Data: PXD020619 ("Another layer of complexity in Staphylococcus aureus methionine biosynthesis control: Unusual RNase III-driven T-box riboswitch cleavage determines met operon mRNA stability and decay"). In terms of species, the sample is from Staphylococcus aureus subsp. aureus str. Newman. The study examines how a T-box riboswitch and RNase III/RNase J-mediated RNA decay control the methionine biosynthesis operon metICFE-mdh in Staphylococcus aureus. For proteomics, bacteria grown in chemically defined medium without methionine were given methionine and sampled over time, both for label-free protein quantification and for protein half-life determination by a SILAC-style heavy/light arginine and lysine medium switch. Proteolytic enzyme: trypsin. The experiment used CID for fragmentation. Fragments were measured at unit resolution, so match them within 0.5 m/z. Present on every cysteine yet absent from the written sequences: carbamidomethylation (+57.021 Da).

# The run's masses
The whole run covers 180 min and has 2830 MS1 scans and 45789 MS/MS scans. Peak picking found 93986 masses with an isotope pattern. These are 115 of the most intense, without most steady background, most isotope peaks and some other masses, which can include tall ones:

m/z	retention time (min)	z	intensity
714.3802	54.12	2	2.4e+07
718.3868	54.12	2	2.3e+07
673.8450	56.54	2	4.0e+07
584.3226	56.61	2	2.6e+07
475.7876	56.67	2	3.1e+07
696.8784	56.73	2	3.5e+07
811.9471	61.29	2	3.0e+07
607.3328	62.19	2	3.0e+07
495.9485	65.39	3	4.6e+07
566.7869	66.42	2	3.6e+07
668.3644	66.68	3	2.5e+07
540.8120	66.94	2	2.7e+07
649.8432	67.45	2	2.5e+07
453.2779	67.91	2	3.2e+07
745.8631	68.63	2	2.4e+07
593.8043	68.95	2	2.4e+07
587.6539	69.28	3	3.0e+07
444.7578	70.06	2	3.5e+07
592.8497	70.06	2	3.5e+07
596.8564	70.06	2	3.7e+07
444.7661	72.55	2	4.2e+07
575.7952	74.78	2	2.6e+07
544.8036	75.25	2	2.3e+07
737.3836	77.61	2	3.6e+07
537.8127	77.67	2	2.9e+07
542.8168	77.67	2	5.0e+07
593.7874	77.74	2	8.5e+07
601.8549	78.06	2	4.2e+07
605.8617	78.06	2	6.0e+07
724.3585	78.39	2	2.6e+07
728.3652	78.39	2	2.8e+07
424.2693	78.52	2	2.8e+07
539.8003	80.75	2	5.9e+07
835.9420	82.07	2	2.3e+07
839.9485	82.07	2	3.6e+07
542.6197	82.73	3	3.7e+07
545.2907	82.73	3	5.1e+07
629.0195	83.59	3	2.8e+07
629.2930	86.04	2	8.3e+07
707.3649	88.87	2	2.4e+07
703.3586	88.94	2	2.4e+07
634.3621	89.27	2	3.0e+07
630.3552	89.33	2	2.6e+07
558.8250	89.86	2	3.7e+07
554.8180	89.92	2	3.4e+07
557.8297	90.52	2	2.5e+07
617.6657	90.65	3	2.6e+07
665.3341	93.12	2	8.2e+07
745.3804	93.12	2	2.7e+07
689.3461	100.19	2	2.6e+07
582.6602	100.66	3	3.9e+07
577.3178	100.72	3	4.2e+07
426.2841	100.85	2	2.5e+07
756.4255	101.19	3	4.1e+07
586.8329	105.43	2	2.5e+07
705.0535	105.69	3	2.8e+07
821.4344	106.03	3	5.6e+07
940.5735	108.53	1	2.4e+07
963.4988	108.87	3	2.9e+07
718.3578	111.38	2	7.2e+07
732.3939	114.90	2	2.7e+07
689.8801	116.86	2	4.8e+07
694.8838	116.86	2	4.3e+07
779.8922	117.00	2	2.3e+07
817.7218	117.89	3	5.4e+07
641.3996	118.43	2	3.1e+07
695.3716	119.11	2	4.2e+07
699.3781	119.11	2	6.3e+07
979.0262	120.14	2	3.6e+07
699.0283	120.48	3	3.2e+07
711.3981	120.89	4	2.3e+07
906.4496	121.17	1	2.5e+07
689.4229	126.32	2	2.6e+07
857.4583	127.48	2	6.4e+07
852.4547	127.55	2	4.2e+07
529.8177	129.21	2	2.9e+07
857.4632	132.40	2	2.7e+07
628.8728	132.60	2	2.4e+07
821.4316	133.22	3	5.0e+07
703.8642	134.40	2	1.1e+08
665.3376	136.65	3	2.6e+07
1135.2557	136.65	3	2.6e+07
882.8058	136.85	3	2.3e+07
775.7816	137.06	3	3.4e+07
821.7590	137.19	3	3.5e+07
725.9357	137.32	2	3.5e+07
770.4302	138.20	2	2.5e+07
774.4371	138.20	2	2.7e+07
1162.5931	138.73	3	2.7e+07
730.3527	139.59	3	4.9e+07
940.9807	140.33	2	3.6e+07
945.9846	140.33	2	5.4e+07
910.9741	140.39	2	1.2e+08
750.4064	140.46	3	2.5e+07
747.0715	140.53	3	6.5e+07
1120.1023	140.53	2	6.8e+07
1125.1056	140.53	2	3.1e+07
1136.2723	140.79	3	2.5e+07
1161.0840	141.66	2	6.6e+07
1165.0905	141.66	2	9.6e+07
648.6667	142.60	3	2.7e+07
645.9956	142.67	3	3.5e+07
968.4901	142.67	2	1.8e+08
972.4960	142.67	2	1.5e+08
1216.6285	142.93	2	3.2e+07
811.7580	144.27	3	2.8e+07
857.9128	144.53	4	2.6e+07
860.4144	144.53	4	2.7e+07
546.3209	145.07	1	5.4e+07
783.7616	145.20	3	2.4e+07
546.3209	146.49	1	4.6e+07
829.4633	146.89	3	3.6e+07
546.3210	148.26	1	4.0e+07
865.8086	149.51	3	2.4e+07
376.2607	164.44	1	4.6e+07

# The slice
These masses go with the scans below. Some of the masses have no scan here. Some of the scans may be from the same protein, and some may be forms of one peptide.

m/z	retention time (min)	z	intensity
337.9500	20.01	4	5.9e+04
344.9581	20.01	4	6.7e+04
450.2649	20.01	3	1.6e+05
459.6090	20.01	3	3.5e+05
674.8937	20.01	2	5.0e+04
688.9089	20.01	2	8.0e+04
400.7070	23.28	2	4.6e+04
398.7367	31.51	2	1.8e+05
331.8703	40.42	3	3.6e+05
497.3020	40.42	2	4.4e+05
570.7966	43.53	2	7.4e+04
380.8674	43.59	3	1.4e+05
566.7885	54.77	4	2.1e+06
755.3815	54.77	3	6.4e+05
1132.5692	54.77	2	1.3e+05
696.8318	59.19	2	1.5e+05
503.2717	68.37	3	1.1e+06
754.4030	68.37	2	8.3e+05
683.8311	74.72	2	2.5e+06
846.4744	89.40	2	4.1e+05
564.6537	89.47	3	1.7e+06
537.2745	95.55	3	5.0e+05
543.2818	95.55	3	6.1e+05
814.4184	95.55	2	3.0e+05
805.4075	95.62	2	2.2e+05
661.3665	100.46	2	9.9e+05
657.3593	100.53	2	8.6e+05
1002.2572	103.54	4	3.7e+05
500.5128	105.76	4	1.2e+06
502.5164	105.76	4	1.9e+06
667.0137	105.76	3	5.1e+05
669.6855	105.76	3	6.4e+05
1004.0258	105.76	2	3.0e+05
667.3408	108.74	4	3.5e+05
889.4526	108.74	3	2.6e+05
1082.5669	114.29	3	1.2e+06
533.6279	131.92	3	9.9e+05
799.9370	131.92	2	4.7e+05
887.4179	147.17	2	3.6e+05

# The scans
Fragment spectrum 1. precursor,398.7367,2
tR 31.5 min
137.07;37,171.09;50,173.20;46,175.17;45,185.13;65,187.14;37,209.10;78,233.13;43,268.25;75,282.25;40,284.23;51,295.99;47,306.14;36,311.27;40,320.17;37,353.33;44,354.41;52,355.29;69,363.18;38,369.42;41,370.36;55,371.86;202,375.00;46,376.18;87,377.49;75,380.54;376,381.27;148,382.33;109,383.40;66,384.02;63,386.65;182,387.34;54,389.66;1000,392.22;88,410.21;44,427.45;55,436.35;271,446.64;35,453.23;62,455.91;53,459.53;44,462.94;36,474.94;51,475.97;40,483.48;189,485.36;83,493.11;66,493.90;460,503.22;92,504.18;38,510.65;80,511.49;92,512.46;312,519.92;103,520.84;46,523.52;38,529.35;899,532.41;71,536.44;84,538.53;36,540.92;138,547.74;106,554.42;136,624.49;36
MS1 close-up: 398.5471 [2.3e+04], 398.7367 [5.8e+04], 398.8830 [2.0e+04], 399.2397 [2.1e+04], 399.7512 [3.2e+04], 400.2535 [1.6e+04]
Peak assignments: {"268.25": "y2+ +IK(+8)", "382.33": "y3+ +N", "483.48": "y4+ +T", "554.42": "y5+ +A", "529.35": "b5+", "536.44": "y5-H2O+", "624.49": "b6-H2O+", "389.66": "parent-H2O++"}
ID: EIATNIK(+8), probability 0.95
Source protein: DNA-directed RNA polymerase subunit beta' (rpoC, P60284)

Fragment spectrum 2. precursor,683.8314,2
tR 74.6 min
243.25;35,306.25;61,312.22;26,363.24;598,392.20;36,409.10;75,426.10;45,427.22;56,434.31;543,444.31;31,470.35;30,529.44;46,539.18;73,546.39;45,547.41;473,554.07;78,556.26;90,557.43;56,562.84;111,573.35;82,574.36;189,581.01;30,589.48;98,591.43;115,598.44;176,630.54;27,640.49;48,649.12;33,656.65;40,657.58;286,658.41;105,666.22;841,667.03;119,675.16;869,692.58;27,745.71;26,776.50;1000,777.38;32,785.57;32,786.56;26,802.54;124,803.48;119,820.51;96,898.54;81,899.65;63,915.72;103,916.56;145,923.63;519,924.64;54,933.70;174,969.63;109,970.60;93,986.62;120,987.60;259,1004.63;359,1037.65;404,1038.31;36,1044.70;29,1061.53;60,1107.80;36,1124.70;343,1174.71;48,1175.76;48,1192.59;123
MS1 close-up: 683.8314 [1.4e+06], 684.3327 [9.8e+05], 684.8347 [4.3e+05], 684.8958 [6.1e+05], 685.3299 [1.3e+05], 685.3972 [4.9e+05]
Peak assignments: {"306.25": "y2+ +MR", "363.24": "y3+ +G", "434.31": "y4+ +A", "547.41": "y5+ +L", "776.50": "y7+ +TQ", "923.63": "y8+ +F", "1037.65": "y9+ +N", "1124.70": "y10+ +S", "562.84": "y10++", "598.44": "y11++ +A", "243.25": "b3+ +GNA", "444.31": "b5+ +SN", "591.43": "b6+ +F", "820.51": "b8+ +TQ", "933.70": "b9+ +L", "1004.63": "b10+ +A", "1061.53": "b11+ +G", "1192.59": "b12+ +M", "529.44": "y5-H2O+", "589.48": "y11-H2O++", "312.22": "b4-H2O+", "427.22": "b5-NH3+", "573.35": "b6-H2O+", "574.36": "b6-NH3+", "802.54": "b8-H2O+", "916.56": "b9-NH3+", "986.62": "b10-H2O+", "987.60": "b10-NH3+", "1044.70": "b11-NH3+", "1174.71": "b12-H2O+", "1175.76": "b12-NH3+", "675.16": "parent-H2O++", "777.38": "y7+ iso1", "924.64": "y8+ iso1"}
ID: GNASNFTQLAGMR, probability 0.99
Source protein: DNA-directed RNA polymerase subunit beta' (rpoC, P60284)

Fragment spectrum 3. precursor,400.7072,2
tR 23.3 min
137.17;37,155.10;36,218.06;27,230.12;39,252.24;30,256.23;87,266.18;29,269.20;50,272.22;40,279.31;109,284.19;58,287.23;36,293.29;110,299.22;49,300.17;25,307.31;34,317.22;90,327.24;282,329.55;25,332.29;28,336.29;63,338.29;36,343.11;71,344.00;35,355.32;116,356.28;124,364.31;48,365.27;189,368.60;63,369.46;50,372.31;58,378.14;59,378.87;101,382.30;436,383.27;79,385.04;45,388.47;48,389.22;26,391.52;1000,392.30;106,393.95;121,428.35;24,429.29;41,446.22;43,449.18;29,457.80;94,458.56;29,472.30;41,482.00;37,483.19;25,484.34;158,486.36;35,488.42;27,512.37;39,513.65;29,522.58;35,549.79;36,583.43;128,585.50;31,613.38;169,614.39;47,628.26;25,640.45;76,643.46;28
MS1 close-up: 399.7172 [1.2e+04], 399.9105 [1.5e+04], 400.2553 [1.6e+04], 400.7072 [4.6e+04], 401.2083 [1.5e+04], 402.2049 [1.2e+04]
Peak assignments: {"155.10": "y1+ +K(+8)", "256.23": "y2+ +T", "355.32": "y3+ +V", "484.34": "y4+ +E", "583.43": "y5+ +V", "640.45": "y6+ +G", "218.06": "b2+ +CG", "317.22": "b3+ +V", "446.22": "b4+ +E", "137.17": "y1-H2O+", "338.29": "y3-NH3+", "299.22": "b3-H2O+", "391.52": "parent-H2O++"}
ID: CGVEVTK(+8), probability 0.99
Source protein: DNA-directed RNA polymerase subunit beta' (rpoC, P60284)

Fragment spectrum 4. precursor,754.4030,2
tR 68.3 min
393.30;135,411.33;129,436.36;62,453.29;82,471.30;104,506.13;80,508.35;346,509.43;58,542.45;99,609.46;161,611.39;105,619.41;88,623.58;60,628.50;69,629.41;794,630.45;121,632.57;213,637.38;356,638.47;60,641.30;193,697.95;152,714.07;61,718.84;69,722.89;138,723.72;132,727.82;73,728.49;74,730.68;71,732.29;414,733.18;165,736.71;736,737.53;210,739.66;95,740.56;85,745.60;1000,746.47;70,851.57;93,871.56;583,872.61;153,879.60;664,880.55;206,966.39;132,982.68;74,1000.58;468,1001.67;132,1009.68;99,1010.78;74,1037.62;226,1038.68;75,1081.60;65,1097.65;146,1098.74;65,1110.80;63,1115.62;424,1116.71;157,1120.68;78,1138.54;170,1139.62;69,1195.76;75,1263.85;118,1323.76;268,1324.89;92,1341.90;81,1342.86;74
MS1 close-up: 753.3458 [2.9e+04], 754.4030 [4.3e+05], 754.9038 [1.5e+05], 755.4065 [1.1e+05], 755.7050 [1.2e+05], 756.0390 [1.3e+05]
Peak assignments: {"471.30": "y4+", "542.45": "y5+ +A", "629.41": "y6+ +S", "871.56": "y8+ +LE", "436.36": "y8++", "1000.58": "y9+ +E", "1115.62": "y10+ +D", "641.30": "y11++ +R(+10)", "697.95": "y12++ +L", "393.30": "b3+ +LLR(+10)", "508.35": "b4+ +D", "637.38": "b5+ +E", "879.60": "b7+ +LE", "1037.62": "b9+ +SA", "1138.54": "b10+ +T", "1195.76": "b11+ +G", "1323.76": "b12+ +Q", "453.29": "y4-H2O+", "611.39": "y6-H2O+", "982.68": "y9-H2O+", "1097.65": "y10-H2O+", "632.57": "y11-H2O++", "619.41": "b5-H2O+", "1120.68": "b10-H2O+", "609.46": "a5+", "851.57": "a7+", "745.60": "parent-H2O++", "509.43": "b4+ iso1", "630.45": "y6+ iso1", "638.47": "b5+ iso1", "872.61": "y8+ iso1", "880.55": "b7+ iso1", "1001.67": "y9+ iso1", "1038.68": "b9+ iso1", "1098.74": "y10-H2O+ iso1", "1116.71": "y10+ iso1", "1139.62": "b10+ iso1", "1324.89": "b12+ iso1"}
ID: LLR(+10)DELESATGQR(+10), probability 0.99
Source protein: DNA-directed RNA polymerase subunit beta' (rpoC, P60284)

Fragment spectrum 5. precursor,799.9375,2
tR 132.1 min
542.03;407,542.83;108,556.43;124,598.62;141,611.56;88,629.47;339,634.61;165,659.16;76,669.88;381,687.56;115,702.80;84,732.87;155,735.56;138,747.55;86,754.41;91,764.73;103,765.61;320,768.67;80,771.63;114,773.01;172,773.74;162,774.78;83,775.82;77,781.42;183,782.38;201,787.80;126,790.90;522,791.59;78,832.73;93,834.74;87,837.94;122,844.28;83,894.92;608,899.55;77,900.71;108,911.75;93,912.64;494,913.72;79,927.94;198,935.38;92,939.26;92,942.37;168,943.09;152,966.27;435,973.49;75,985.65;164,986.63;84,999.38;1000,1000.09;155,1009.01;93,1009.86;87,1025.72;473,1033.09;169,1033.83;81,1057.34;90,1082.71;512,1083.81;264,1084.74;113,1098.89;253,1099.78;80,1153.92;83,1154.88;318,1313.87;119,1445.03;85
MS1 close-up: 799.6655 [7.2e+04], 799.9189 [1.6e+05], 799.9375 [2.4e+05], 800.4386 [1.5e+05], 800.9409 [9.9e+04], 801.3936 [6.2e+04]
Peak assignments: {"629.47": "y5+", "765.61": "y6+ +K(+8)", "912.64": "y7+ +F", "1025.72": "y8+ +L", "1154.88": "y9+ +E", "634.61": "y10++ +L", "669.88": "y11++ +A", "735.56": "y12++ +M", "687.56": "b6+", "1313.87": "b11+", "556.43": "b5-H2O+", "790.90": "parent-H2O++", "913.72": "y7+ iso1"}
ID: EMALELFK(+8)PFVMK(+8), probability 0.99
Source protein: DNA-directed RNA polymerase subunit beta' (rpoC, P60284)

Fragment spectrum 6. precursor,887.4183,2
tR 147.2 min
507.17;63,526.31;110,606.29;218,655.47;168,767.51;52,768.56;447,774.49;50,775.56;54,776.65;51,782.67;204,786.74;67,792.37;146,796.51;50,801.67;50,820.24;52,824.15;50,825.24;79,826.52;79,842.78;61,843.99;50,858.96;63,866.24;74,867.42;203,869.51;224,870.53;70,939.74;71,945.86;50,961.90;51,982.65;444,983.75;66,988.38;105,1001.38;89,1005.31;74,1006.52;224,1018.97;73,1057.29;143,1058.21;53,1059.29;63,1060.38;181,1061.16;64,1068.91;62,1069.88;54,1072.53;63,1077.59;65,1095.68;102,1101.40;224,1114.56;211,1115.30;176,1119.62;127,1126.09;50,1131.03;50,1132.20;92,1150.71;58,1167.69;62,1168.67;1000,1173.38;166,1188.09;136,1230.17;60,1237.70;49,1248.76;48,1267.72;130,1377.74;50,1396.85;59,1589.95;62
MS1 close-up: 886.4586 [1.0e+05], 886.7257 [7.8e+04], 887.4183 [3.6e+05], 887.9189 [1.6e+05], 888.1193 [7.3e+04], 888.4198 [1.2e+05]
Peak assignments: {"526.31": "y4+", "655.47": "y5+ +E", "768.56": "y6+ +L", "982.65": "y8+ +DV", "1168.67": "y9+ +W", "1267.72": "y10+ +V", "1396.85": "y11+ +E", "507.17": "b4+", "606.29": "b5+ +V", "792.37": "b6+ +W", "1006.52": "b8+ +DV", "1119.62": "b9+ +L", "1377.74": "b11+ +EE", "1150.71": "y9-H2O+", "774.49": "b6-H2O+", "988.38": "b8-H2O+", "983.75": "y8+ iso1"}
ID: M(ox)DDEVWDVLEEVIR(+10), probability 0.99
Source protein: DNA-directed RNA polymerase subunit beta' (rpoC, P60284)

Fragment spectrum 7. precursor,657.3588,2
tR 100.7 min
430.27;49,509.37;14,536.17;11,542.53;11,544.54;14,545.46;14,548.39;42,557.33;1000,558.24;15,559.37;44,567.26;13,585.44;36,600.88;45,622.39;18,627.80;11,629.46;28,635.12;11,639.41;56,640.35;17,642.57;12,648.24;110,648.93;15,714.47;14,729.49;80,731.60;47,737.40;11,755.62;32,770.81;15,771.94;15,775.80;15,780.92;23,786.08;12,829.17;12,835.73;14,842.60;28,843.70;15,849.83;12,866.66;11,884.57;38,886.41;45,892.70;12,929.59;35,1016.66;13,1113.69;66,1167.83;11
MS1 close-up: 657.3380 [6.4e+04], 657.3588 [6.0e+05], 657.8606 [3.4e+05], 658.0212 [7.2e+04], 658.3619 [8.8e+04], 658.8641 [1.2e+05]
Peak assignments: {"430.27": "y3+ +PWK", "559.37": "y4+ +E", "729.49": "y6+ +GL", "842.60": "y7+ +L", "929.59": "y8+ +S", "1113.69": "y10+ +PS", "557.33": "y10++", "600.88": "y11++ +S", "585.44": "b6+", "755.62": "b8+ +GL", "884.57": "b9+ +E", "548.39": "y10-H2O++", "648.24": "parent-H2O++", "843.70": "y7+ iso1"}
ID: LSPSSLGLEPWK, probability 0.99
Source protein: Putative NAD(P)H nitroreductase SAV2523 (SAV2523, Q99RB2)

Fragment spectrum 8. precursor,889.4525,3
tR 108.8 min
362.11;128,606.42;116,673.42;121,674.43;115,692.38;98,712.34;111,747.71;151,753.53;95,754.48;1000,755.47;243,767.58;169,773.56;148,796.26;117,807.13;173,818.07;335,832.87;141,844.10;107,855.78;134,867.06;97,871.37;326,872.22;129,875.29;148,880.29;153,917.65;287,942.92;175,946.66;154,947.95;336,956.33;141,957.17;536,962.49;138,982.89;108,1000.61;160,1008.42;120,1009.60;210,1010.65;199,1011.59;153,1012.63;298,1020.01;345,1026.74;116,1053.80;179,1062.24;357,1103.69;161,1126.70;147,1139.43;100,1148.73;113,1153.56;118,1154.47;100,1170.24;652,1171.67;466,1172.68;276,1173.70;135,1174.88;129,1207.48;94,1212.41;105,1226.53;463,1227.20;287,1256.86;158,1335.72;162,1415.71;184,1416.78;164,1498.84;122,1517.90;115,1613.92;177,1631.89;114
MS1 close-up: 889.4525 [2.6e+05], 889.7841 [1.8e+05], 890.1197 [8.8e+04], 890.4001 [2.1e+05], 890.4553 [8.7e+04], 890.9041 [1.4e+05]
Peak assignments: {"754.48": "y7+", "917.65": "y8+ +Y", "1053.80": "y9+ +K(+8)", "1026.74": "y16++", "1062.24": "y17++ +A", "1126.70": "y18++ +E", "1170.24": "y19++ +S", "1226.53": "y20++ +L", "1335.72": "b11+", "1498.84": "b12+ +Y", "1613.92": "b13+ +D", "957.17": "b15++ +K(+8)Y", "1171.67": "b19++", "1256.86": "b21++ +VA", "947.95": "b15-H2O++", "1212.41": "b20-H2O++", "755.47": "y7+ iso1"}
ID: TLLSEAEFR(+10)DYYDK(+8)YPGQFVAK(+8), probability 0.99
Source protein: DNA-directed RNA polymerase subunit beta' (rpoC, P60284)

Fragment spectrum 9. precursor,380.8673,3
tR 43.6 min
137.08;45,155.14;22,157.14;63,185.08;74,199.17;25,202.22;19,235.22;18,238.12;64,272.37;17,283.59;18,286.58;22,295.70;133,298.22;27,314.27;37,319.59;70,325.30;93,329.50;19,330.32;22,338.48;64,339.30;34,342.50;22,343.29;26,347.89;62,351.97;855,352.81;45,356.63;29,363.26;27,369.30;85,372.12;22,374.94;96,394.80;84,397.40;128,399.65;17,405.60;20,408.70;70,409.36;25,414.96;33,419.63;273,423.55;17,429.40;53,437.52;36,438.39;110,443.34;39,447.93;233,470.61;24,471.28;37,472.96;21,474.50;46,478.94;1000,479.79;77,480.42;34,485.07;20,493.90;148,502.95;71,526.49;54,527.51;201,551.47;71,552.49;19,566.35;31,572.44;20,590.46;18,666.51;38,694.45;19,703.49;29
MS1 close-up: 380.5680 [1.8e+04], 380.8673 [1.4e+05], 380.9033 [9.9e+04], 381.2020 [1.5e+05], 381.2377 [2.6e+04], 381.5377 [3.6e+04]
Peak assignments: {"298.22": "y2+ +LR(+10)", "566.35": "y4+ +HM", "397.40": "y6++ +VQ", "527.51": "y8++ +PY", "351.97": "y8+++", "157.14": "a2+", "478.94": "y7++ or b8++", "374.94": "parent-H2O+++"}
ID: SPYVQHMLR(+10), probability 0.99
Source protein: Putative NAD(P)H nitroreductase SAV2523 (SAV2523, Q99RB2)

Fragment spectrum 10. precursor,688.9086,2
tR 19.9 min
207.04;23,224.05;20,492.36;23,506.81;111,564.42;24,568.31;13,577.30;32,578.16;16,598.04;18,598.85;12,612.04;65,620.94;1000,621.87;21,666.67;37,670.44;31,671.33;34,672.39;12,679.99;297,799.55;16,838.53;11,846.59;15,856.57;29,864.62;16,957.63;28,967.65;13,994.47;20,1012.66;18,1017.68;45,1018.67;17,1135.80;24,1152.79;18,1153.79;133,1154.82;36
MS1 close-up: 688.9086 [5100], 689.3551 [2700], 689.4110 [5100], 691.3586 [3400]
Peak assignments: {"856.57": "y8+", "957.63": "y9+ +T", "1153.79": "y11+ +PV", "577.30": "y11++", "224.05": "b2+ +GR(+10)", "846.59": "b9+", "1012.66": "b10+ +R(+10)", "506.81": "b10++", "612.04": "b12++ +PL", "1135.80": "y11-H2O+", "207.04": "b2-NH3+", "994.47": "b10-H2O+", "679.99": "parent-H2O++", "1154.82": "y11+ iso1"}
ID: GR(+10)PVTGPGNR(+10)PLK(+8), probability 0.99
Source protein: DNA-directed RNA polymerase subunit beta' (rpoC, P60284)

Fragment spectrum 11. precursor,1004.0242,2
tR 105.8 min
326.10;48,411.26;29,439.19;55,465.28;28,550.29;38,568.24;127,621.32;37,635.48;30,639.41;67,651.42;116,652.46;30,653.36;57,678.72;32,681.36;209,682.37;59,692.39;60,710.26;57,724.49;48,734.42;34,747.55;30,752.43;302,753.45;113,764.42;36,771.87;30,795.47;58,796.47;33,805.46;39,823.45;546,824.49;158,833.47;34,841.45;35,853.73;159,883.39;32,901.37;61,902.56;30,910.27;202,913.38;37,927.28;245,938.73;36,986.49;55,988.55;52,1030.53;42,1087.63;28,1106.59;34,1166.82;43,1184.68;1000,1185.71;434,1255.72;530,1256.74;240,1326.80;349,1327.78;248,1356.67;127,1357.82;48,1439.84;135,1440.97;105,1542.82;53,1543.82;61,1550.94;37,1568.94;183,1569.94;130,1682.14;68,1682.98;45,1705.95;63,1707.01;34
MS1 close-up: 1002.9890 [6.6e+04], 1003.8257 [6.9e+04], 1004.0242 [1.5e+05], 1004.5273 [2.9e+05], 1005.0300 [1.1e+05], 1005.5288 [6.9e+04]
Peak assignments: {"465.28": "y3+ +YFK(+8)", "651.42": "y4+ +W", "764.42": "y5+ +I", "988.55": "y7+ +SH", "1087.63": "y8+ +V", "1184.68": "y9+ +P", "1255.72": "y10+ +A", "1326.80": "y11+ +A", "1439.84": "y12+ +L", "1568.94": "y13+ +E", "841.45": "y14++ +I", "910.27": "y15++ +H", "938.73": "y16++ +G", "326.10": "b3+ +MGH", "439.19": "b4+ +I", "568.24": "b5+ +E", "681.36": "b6+ +L", "752.43": "b7+ +A", "823.45": "b8+ +A", "1106.59": "b11+ +PVS", "1356.67": "b13+ +HI", "1542.82": "b14+ +W", "1705.95": "b15+ +Y", "853.73": "b15++", "927.28": "b16++ +F", "1550.94": "y13-H2O+", "550.29": "b5-H2O+", "734.42": "b7-H2O+", "805.46": "b8-H2O+", "411.26": "a4+", "653.36": "a6+", "724.49": "a7+", "795.47": "a8+", "652.46": "y4+ iso1", "682.37": "b6+ iso1", "753.45": "b7+ iso1", "824.49": "b8+ iso1", "1185.71": "y9+ iso1", "1256.74": "y10+ iso1", "1327.78": "y11+ iso1", "1357.82": "b13+ iso1", "1440.97": "y12+ iso1", "1543.82": "b14+ iso1", "1569.94": "y13+ iso1", "1707.01": "b15+ iso1"}
ID: MGHIELAAPVSHIWYFK(+8), probability 0.99
Source protein: DNA-directed RNA polymerase subunit beta' (rpoC, P60284)

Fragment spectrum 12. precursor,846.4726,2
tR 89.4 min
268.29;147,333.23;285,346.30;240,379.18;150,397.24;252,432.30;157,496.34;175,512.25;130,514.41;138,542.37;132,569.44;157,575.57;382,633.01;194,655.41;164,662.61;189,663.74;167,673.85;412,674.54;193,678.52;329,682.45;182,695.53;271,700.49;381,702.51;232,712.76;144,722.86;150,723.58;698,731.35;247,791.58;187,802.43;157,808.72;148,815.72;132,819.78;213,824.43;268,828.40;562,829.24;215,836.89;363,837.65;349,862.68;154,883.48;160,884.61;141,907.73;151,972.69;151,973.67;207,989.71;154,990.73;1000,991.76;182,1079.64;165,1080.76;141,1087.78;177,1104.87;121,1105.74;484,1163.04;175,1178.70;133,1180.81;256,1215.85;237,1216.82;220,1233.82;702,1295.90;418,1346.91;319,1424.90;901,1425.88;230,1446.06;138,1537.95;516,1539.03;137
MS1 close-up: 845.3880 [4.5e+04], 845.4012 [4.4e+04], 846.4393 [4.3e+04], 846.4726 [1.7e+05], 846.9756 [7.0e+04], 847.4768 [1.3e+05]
Peak assignments: {"268.29": "y2+ +LK(+8)", "397.24": "y3+ +E", "678.52": "y5+ +R(+10)D", "791.58": "y6+ +L", "862.68": "y7+ +A", "990.73": "y8+ +Q", "1105.74": "y9+ +D", "1233.82": "y10+ +Q", "1346.91": "y11+ +I", "673.85": "y11++", "1446.06": "y12+ +V", "723.58": "y12++", "346.30": "b3+ +FVV", "702.51": "b6+ +IQD", "1180.81": "b10+", "1295.90": "b11+ +D", "1424.90": "b12+ +E", "1537.95": "b13+ +L", "972.69": "y8-H2O+", "973.67": "y8-NH3+", "569.44": "b5-H2O+", "674.54": "a6+", "991.76": "y8+ iso1", "1425.88": "b12+ iso1", "1539.03": "b13+ iso1"}
ID: FVVIQDQALR(+10)DELK(+8), probability 0.90
Source protein: Putative NAD(P)H nitroreductase SAV2523 (SAV2523, Q99RB2)

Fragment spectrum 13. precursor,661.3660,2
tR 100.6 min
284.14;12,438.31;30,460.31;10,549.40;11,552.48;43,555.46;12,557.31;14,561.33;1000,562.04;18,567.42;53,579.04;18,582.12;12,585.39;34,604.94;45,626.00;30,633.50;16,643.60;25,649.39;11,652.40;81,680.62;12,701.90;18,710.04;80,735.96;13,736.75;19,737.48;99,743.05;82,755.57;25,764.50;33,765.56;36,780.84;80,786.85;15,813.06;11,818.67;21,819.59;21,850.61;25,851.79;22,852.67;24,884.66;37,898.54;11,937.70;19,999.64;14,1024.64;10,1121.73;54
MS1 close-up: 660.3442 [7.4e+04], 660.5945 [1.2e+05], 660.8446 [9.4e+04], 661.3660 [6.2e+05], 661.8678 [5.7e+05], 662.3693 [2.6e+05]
Against scan 7, this peptide measures about 8.01 Da heavier. The peaks in common include that scan's b6+, b8+ and b9+. Shifted by that mass, divided by the ion's charge: scan 7's y3+ to 438.31, y6+ to 737.48, y7+ to 850.61, y10+ to 1121.73, y10++ to 561.33.
Peak assignments: {"438.31": "y3+ +PWK(+8)", "737.48": "y6+ +GLE", "850.61": "y7+ +L", "1121.73": "y10+ +PSS", "561.33": "y10++", "604.94": "y11++ +S", "585.39": "b6+", "755.57": "b8+ +GL", "884.66": "b9+ +E", "552.48": "y10-H2O++", "652.40": "parent-H2O++"}
ID: LSPSSLGLEPWK(+8), probability 0.99
Source protein: Putative NAD(P)H nitroreductase SAV2523 (SAV2523, Q99RB2)

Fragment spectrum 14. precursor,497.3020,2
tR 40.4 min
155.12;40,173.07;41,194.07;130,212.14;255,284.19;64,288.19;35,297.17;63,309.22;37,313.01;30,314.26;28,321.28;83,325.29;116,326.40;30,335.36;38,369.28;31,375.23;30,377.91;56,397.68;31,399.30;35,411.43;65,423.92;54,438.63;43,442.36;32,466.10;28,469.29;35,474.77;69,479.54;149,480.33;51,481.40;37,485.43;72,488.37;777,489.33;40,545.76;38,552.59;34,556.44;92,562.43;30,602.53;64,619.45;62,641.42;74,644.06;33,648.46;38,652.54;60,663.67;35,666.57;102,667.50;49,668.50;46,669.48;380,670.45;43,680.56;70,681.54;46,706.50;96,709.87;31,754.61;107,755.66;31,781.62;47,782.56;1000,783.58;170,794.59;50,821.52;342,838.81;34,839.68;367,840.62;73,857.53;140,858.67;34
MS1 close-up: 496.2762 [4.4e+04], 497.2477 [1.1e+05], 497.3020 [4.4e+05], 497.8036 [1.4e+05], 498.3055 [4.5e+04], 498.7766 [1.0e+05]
Peak assignments: {"155.12": "y1+ +K(+8)", "212.14": "y2+ +G", "325.29": "y3+ +L", "680.56": "y6+ +QNL", "442.36": "b3+ +FR(+10)Q", "556.44": "b4+ +N", "669.48": "b5+ +L", "782.56": "b6+ +L", "839.68": "b7+ +G", "297.17": "b2-NH3+", "821.52": "b7-H2O+", "641.42": "a5+", "754.61": "a6+", "488.37": "parent-H2O++", "670.45": "b5+ iso1", "783.58": "b6+ iso1", "840.62": "b7+ iso1"}
ID: FR(+10)QNLLGK(+8), probability 0.99
Source protein: DNA-directed RNA polymerase subunit beta' (rpoC, P60284)

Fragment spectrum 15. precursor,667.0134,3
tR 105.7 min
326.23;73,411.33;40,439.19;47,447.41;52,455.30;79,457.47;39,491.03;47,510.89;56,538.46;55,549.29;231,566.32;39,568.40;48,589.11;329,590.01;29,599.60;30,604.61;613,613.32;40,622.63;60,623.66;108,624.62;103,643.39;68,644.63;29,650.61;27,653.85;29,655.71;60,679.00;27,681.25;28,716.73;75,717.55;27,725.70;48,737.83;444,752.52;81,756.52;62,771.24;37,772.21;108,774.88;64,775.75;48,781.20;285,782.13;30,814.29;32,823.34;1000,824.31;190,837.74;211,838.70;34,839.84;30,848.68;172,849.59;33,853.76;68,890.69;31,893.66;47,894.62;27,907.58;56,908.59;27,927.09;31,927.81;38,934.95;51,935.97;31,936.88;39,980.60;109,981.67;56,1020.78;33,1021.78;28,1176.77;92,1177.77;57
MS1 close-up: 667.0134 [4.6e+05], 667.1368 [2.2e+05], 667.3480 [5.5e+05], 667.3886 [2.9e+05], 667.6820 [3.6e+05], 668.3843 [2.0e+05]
Compared with scan 11, the neutral mass is about 8.02 Da lighter. The peaks in common include scan 11's b3+, b5+, b7+, b8+ and b16++. Moved by the same mass: that scan's y3+ to 457.47, y4+ to 643.39, y5+ to 756.52, y7+ to 980.60, y9+ to 1176.77.
Peak assignments: {"457.47": "y3+ +YFK", "643.39": "y4+ +W", "756.52": "y5+ +I", "893.66": "y6+ +H", "980.60": "y7+ +S", "1176.77": "y9+ +PV", "589.11": "y9++", "781.20": "y13++", "837.74": "y14++ +I", "604.61": "y15+++ +H", "623.66": "y16+++ +G", "326.23": "b3+ +MGH", "568.40": "b5+ +IE", "752.52": "b7+ +LA", "823.34": "b8+ +A", "679.00": "b13++", "927.09": "b16++ +WYF", "772.21": "b14++ or y13-H2O++", "824.31": "b8+ iso1", "894.62": "y6+ iso1", "981.67": "y7+ iso1", "1177.77": "y9+ iso1"}
ID: MGHIELAAPVSHIWYFK, probability 0.99
Source protein: DNA-directed RNA polymerase subunit beta' (rpoC, P60284)

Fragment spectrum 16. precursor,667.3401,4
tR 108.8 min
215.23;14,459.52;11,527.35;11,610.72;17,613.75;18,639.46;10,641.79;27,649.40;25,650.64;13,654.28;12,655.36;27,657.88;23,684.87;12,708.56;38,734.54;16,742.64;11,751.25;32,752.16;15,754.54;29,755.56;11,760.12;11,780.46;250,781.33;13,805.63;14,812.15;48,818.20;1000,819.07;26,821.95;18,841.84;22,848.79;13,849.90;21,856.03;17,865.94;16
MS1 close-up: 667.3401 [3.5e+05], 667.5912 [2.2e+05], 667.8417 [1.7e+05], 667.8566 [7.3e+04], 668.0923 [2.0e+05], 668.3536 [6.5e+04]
Peak assignments: {"754.54": "y7+", "641.79": "y15+++", "708.56": "y17+++ +AE", "780.46": "y19+++ +SE", "818.20": "y20+++ +L", "755.56": "y7+ iso1"}
ID: TLLSEAEFR(+10)DYYDK(+8)YPGQFVAK(+8), probability 0.99
Source protein: DNA-directed RNA polymerase subunit beta' (rpoC, P60284)

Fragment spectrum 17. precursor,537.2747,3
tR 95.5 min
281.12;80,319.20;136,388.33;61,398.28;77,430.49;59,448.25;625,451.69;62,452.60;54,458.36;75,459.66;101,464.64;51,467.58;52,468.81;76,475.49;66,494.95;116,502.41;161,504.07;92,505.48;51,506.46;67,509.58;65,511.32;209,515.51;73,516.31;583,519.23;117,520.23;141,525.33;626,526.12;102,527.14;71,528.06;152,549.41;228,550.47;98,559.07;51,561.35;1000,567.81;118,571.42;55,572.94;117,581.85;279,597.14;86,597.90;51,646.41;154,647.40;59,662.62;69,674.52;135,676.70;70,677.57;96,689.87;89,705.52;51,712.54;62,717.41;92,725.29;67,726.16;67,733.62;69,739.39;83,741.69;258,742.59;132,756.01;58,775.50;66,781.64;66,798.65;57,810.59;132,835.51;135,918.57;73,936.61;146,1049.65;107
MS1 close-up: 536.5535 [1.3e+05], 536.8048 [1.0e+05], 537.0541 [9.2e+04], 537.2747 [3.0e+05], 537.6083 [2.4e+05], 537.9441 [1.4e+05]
Peak assignments: {"319.20": "y3+ +SGR", "448.25": "y4+ +E", "561.35": "y5+ +L", "674.52": "y6+ +I", "775.50": "y7+ +T", "388.33": "y7++", "712.54": "y12++", "756.01": "y13++ +S", "835.51": "b7+", "936.61": "b8+ +T", "468.81": "b8++", "1049.65": "b9+ +I", "525.33": "b9++", "581.85": "b10++ +L", "646.41": "b11++ +E", "689.87": "b12++ +S", "918.57": "b8-H2O+", "516.31": "b9-H2O++", "572.94": "b10-H2O++"}
ID: VSKEDFETILESGR, probability 0.99
Source protein: Putative NAD(P)H nitroreductase SAV2523 (SAV2523, Q99RB2)

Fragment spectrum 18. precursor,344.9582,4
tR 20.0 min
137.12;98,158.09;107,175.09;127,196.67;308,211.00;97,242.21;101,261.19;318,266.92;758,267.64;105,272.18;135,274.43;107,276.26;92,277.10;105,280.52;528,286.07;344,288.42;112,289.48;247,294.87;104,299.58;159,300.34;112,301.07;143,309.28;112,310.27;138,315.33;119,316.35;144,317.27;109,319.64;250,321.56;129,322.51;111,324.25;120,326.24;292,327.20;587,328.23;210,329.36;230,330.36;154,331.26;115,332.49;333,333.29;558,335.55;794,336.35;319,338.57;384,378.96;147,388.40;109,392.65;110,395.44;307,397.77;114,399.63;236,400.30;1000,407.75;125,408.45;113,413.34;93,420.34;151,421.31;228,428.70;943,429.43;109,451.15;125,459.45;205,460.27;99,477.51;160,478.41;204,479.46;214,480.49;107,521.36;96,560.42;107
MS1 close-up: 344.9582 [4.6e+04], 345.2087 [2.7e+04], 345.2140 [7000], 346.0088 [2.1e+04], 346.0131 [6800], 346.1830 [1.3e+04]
Peak assignments: {"400.30": "y7++", "428.70": "y8++ +G", "479.46": "y9++ +T", "420.34": "b4+", "521.36": "b5+ +T", "261.19": "b5++", "338.57": "b7++ or b10+++"}
ID: GR(+10)PVTGPGNR(+10)PLK(+8), probability 0.85; anything else, probability 0.15
Source protein: DNA-directed RNA polymerase subunit beta' (rpoC, P60284)

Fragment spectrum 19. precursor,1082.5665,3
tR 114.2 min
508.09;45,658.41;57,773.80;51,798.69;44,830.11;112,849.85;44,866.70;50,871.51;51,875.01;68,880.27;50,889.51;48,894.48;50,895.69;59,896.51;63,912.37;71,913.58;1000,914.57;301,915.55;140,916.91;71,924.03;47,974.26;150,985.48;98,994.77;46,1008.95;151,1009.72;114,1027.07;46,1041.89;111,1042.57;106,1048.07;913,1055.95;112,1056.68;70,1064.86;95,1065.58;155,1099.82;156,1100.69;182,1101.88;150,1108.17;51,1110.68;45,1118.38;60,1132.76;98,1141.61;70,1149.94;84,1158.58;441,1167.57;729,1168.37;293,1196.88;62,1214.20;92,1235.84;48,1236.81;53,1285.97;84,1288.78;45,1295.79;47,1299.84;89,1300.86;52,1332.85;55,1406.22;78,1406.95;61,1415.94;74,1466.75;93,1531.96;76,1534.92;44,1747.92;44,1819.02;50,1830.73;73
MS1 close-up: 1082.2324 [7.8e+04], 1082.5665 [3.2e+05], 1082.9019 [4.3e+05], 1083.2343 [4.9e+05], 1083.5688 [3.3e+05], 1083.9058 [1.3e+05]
Peak assignments: {"658.41": "y5+", "913.58": "y8+ +PGT", "1042.57": "y9+ +E", "1299.84": "y12+ +SIG", "1235.84": "b12+", "1747.92": "b18+", "1819.02": "b19+ +A", "974.26": "b20++ +Q", "1167.57": "b24++", "895.69": "y8-H2O+", "896.51": "y8-NH3+", "1288.78": "b13-H2O+", "830.11": "b17-H2O++", "1285.97": "b27-H2O++", "1158.58": "b24-H2O++ or b24-NH3++", "914.57": "y8+ iso1", "1300.86": "y12+ iso1"}
ID: NLATGEK(+8)VEVGEAVGTIAAQSIGEPGTQLTMR(+10), probability 0.90
Source protein: DNA-directed RNA polymerase subunit beta' (rpoC, P60284)

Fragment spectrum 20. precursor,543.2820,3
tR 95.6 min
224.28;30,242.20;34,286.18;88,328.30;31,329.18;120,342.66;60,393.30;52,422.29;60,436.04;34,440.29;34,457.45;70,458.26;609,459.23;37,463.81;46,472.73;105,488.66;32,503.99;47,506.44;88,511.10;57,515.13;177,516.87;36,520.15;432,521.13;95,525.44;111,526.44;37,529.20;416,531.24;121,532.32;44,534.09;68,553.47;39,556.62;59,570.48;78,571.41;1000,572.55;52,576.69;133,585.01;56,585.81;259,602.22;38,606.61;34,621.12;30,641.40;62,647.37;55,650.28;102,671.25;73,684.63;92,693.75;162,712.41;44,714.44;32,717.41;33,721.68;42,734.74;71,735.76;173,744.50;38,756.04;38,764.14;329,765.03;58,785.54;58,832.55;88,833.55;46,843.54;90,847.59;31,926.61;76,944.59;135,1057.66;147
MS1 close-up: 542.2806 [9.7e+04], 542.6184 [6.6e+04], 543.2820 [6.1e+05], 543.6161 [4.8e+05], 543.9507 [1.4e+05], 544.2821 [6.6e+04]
Peak assignments: {"242.20": "y2+ +GR(+10)", "329.18": "y3+ +S", "458.26": "y4+ +E", "571.41": "y5+ +L", "286.18": "y5++", "684.63": "y6+ +I", "785.54": "y7+ +T", "393.30": "y7++", "531.24": "y9++ +FE", "721.68": "y12++ +K(+8)ED", "714.44": "b6+", "843.54": "b7+ +E", "422.29": "b7++", "944.59": "b8+ +T", "472.73": "b8++", "1057.66": "b9+ +I", "529.20": "b9++", "585.81": "b10++ +L", "650.28": "b11++ +E", "693.75": "b12++ +S", "224.28": "y2-H2O+", "440.29": "y4-H2O+", "553.47": "y5-H2O+", "459.23": "y4+ iso1", "572.55": "y5+ iso1"}
ID: VSK(+8)EDFETILESGR(+10), probability 0.99
Source protein: Putative NAD(P)H nitroreductase SAV2523 (SAV2523, Q99RB2)

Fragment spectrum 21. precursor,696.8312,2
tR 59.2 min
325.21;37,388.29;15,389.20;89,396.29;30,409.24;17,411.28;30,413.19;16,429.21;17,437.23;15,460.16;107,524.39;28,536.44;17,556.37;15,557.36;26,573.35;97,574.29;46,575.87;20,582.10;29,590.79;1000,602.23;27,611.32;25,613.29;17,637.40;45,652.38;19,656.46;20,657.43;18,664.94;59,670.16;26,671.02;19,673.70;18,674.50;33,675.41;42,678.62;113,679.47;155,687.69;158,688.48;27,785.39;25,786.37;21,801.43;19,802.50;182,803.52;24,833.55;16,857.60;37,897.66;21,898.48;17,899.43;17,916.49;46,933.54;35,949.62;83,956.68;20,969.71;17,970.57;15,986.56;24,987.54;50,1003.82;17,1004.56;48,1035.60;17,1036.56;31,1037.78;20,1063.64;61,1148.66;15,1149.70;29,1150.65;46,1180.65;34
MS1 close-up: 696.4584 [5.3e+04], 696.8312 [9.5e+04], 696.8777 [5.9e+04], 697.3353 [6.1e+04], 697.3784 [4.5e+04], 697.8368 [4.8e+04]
Relative to scan 2, this peptide measures about 26.00 Da heavier. Shared peaks include scan 2's b9+ and b10+. Moved by the same mass: that scan's y3+ to 389.20, y4+ to 460.16, y5+ to 573.35, y7+ to 802.50, y8+ to 949.62.
Peak assignments: {"389.20": "y3+ +GM(ox)R(+10)", "460.16": "y4+ +A", "573.35": "y5+ +L", "802.50": "y7+ +TQ", "949.62": "y8+ +F", "1063.64": "y9+ +N", "1150.65": "y10+ +S", "575.87": "y10++", "933.54": "b9+", "1004.56": "b10+ +A", "785.39": "y7-NH3+", "674.50": "b7-H2O+", "675.41": "b7-NH3+", "916.49": "b9-NH3+", "986.56": "b10-H2O+", "987.54": "b10-NH3+", "1180.65": "a12+", "687.69": "parent-H2O++"}
ID: GNASNFTQLAGM(ox)R(+10), probability 0.99
Source protein: DNA-directed RNA polymerase subunit beta' (rpoC, P60284)

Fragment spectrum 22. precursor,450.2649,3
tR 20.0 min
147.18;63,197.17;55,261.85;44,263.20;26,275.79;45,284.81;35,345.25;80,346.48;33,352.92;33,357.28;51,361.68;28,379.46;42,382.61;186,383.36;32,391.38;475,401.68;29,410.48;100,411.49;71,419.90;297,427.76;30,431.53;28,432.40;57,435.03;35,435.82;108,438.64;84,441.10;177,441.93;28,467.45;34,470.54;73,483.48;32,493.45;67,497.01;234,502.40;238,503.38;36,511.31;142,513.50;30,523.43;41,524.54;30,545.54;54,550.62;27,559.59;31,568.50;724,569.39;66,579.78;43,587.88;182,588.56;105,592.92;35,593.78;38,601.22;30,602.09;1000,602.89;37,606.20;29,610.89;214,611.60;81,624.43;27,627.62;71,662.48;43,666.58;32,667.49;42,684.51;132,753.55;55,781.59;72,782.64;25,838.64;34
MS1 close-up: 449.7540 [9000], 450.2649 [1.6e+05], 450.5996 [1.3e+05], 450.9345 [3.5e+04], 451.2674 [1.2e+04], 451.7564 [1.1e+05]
Peak assignments: {"147.18": "y1+ +K", "357.28": "y3+ +PL", "513.50": "y4+ +R", "627.62": "y5+ +N", "684.51": "y6+ +G", "781.59": "y7+ +P", "391.38": "y7++", "838.64": "y8+ +G", "419.90": "y8++", "470.54": "y9++ +T", "497.01": "b10++", "602.09": "b12++ +PL", "410.48": "b4+ or b9-NH3++", "568.50": "y11++ or b6+", "782.64": "y7+ iso1"}
ID: GRPVTGPGNRPLK, probability 0.99
Source protein: DNA-directed RNA polymerase subunit beta' (rpoC, P60284)

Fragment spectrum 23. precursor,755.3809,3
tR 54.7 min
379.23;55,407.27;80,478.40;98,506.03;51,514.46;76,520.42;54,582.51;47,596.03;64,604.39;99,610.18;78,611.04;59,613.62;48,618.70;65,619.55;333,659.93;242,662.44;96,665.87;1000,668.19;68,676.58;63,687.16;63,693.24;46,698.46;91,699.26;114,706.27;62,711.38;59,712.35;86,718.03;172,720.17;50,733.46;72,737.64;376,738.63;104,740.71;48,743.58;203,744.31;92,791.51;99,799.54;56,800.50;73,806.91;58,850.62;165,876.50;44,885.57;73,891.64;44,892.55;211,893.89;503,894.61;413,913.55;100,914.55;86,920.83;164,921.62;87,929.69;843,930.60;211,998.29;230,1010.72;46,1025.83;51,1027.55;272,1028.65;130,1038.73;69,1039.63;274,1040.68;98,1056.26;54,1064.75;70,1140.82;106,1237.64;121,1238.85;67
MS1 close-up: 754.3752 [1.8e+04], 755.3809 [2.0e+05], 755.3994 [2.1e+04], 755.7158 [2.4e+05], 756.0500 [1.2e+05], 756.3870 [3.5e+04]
Peak assignments: {"662.44": "y5+", "791.51": "y6+ +E", "892.55": "y7+ +T", "1039.63": "y8+ +F", "520.42": "y8++", "1237.64": "y10+ +PT", "619.55": "y10++", "676.58": "y11++ +N", "733.46": "y12++ +N", "806.91": "y13++ +F", "850.62": "y14++ +S", "893.89": "y15++ +S", "929.69": "y16++ +A", "998.29": "y17++ +H", "665.87": "y17+++", "718.03": "y19+++ +GV", "407.27": "b4+", "478.40": "b5+ +A", "799.54": "b8+ +SSF", "913.55": "b9+ +N", "1027.55": "b10+ +N", "514.46": "b10++", "613.62": "b12++ +PT", "687.16": "b13++ +F", "737.64": "b14++ +T", "604.39": "b12-H2O++", "1028.65": "b10+ iso1", "1040.68": "y8+ iso1"}
ID: IGVHASSFNNPTFTEEQNK(+8)K(+8), probability 0.99
Source protein: DNA-directed RNA polymerase subunit beta' (rpoC, P60284)

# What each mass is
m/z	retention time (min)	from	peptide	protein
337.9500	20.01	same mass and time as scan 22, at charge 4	GRPVTGPGNRPLK	rpoC
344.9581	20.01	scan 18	GR(+10)PVTGPGNR(+10)PLK(+8)	rpoC
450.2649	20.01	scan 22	GRPVTGPGNRPLK	rpoC
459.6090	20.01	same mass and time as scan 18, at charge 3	GR(+10)PVTGPGNR(+10)PLK(+8)	rpoC
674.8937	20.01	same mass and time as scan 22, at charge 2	GRPVTGPGNRPLK	rpoC
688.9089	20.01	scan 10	GR(+10)PVTGPGNR(+10)PLK(+8)	rpoC
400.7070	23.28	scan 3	CGVEVTK(+8)	rpoC
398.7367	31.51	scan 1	EIATNIK(+8)	rpoC
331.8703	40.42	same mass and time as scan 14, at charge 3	FR(+10)QNLLGK(+8)	rpoC
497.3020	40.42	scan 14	FR(+10)QNLLGK(+8)	rpoC
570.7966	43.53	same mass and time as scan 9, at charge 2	SPYVQHMLR(+10)	SAV2523
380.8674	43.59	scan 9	SPYVQHMLR(+10)	SAV2523
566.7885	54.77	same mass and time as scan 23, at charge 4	IGVHASSFNNPTFTEEQNK(+8)K(+8)	rpoC
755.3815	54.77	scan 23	IGVHASSFNNPTFTEEQNK(+8)K(+8)	rpoC
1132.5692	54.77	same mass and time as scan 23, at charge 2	IGVHASSFNNPTFTEEQNK(+8)K(+8)	rpoC
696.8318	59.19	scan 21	GNASNFTQLAGM(ox)R(+10)	rpoC
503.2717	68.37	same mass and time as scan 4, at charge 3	LLR(+10)DELESATGQR(+10)	rpoC
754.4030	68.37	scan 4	LLR(+10)DELESATGQR(+10)	rpoC
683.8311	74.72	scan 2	GNASNFTQLAGMR	rpoC
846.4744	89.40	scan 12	FVVIQDQALR(+10)DELK(+8)	SAV2523
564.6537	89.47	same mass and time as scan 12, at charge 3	FVVIQDQALR(+10)DELK(+8)	SAV2523
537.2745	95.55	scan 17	VSKEDFETILESGR	SAV2523
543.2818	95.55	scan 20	VSK(+8)EDFETILESGR(+10)	SAV2523
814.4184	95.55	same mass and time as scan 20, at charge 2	VSK(+8)EDFETILESGR(+10)	SAV2523
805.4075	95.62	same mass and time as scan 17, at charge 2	VSKEDFETILESGR	SAV2523
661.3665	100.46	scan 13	LSPSSLGLEPWK(+8)	SAV2523
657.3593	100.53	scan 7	LSPSSLGLEPWK	SAV2523
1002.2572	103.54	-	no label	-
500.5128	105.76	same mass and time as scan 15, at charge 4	MGHIELAAPVSHIWYFK	rpoC
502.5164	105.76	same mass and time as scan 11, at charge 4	MGHIELAAPVSHIWYFK(+8)	rpoC
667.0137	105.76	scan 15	MGHIELAAPVSHIWYFK	rpoC
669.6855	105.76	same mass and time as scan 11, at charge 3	MGHIELAAPVSHIWYFK(+8)	rpoC
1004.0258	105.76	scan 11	MGHIELAAPVSHIWYFK(+8)	rpoC
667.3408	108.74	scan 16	TLLSEAEFR(+10)DYYDK(+8)YPGQFVAK(+8)	rpoC
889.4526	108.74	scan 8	TLLSEAEFR(+10)DYYDK(+8)YPGQFVAK(+8)	rpoC
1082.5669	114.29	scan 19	NLATGEK(+8)VEVGEAVGTIAAQSIGEPGTQLTMR(+10)	rpoC
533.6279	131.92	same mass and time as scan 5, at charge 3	EMALELFK(+8)PFVMK(+8)	rpoC
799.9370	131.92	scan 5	EMALELFK(+8)PFVMK(+8)	rpoC
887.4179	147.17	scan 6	M(ox)DDEVWDVLEEVIR(+10)	rpoC

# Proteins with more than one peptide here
- Scans 1, 2, 3, 4, 5, 6, 8, 10, 11, 14, 15, 16, 18, 19, 21, 22 and 23: 12 peptides of DNA-directed RNA polymerase subunit beta' (rpoC, P60284). These scans cover residues 78-84, 92-108, 148-169, 190-202, 302-314, 327-334, 360-372, 378-384, 393-406, 537-556, 740-752 and 910-941 of its 1207 residues.
- Scans 7, 9, 12, 13, 17 and 20: 4 peptides of Putative NAD(P)H nitroreductase SAV2523 (SAV2523, Q99RB2). These scans cover residues 27-66 and 95-103 of its 223 residues.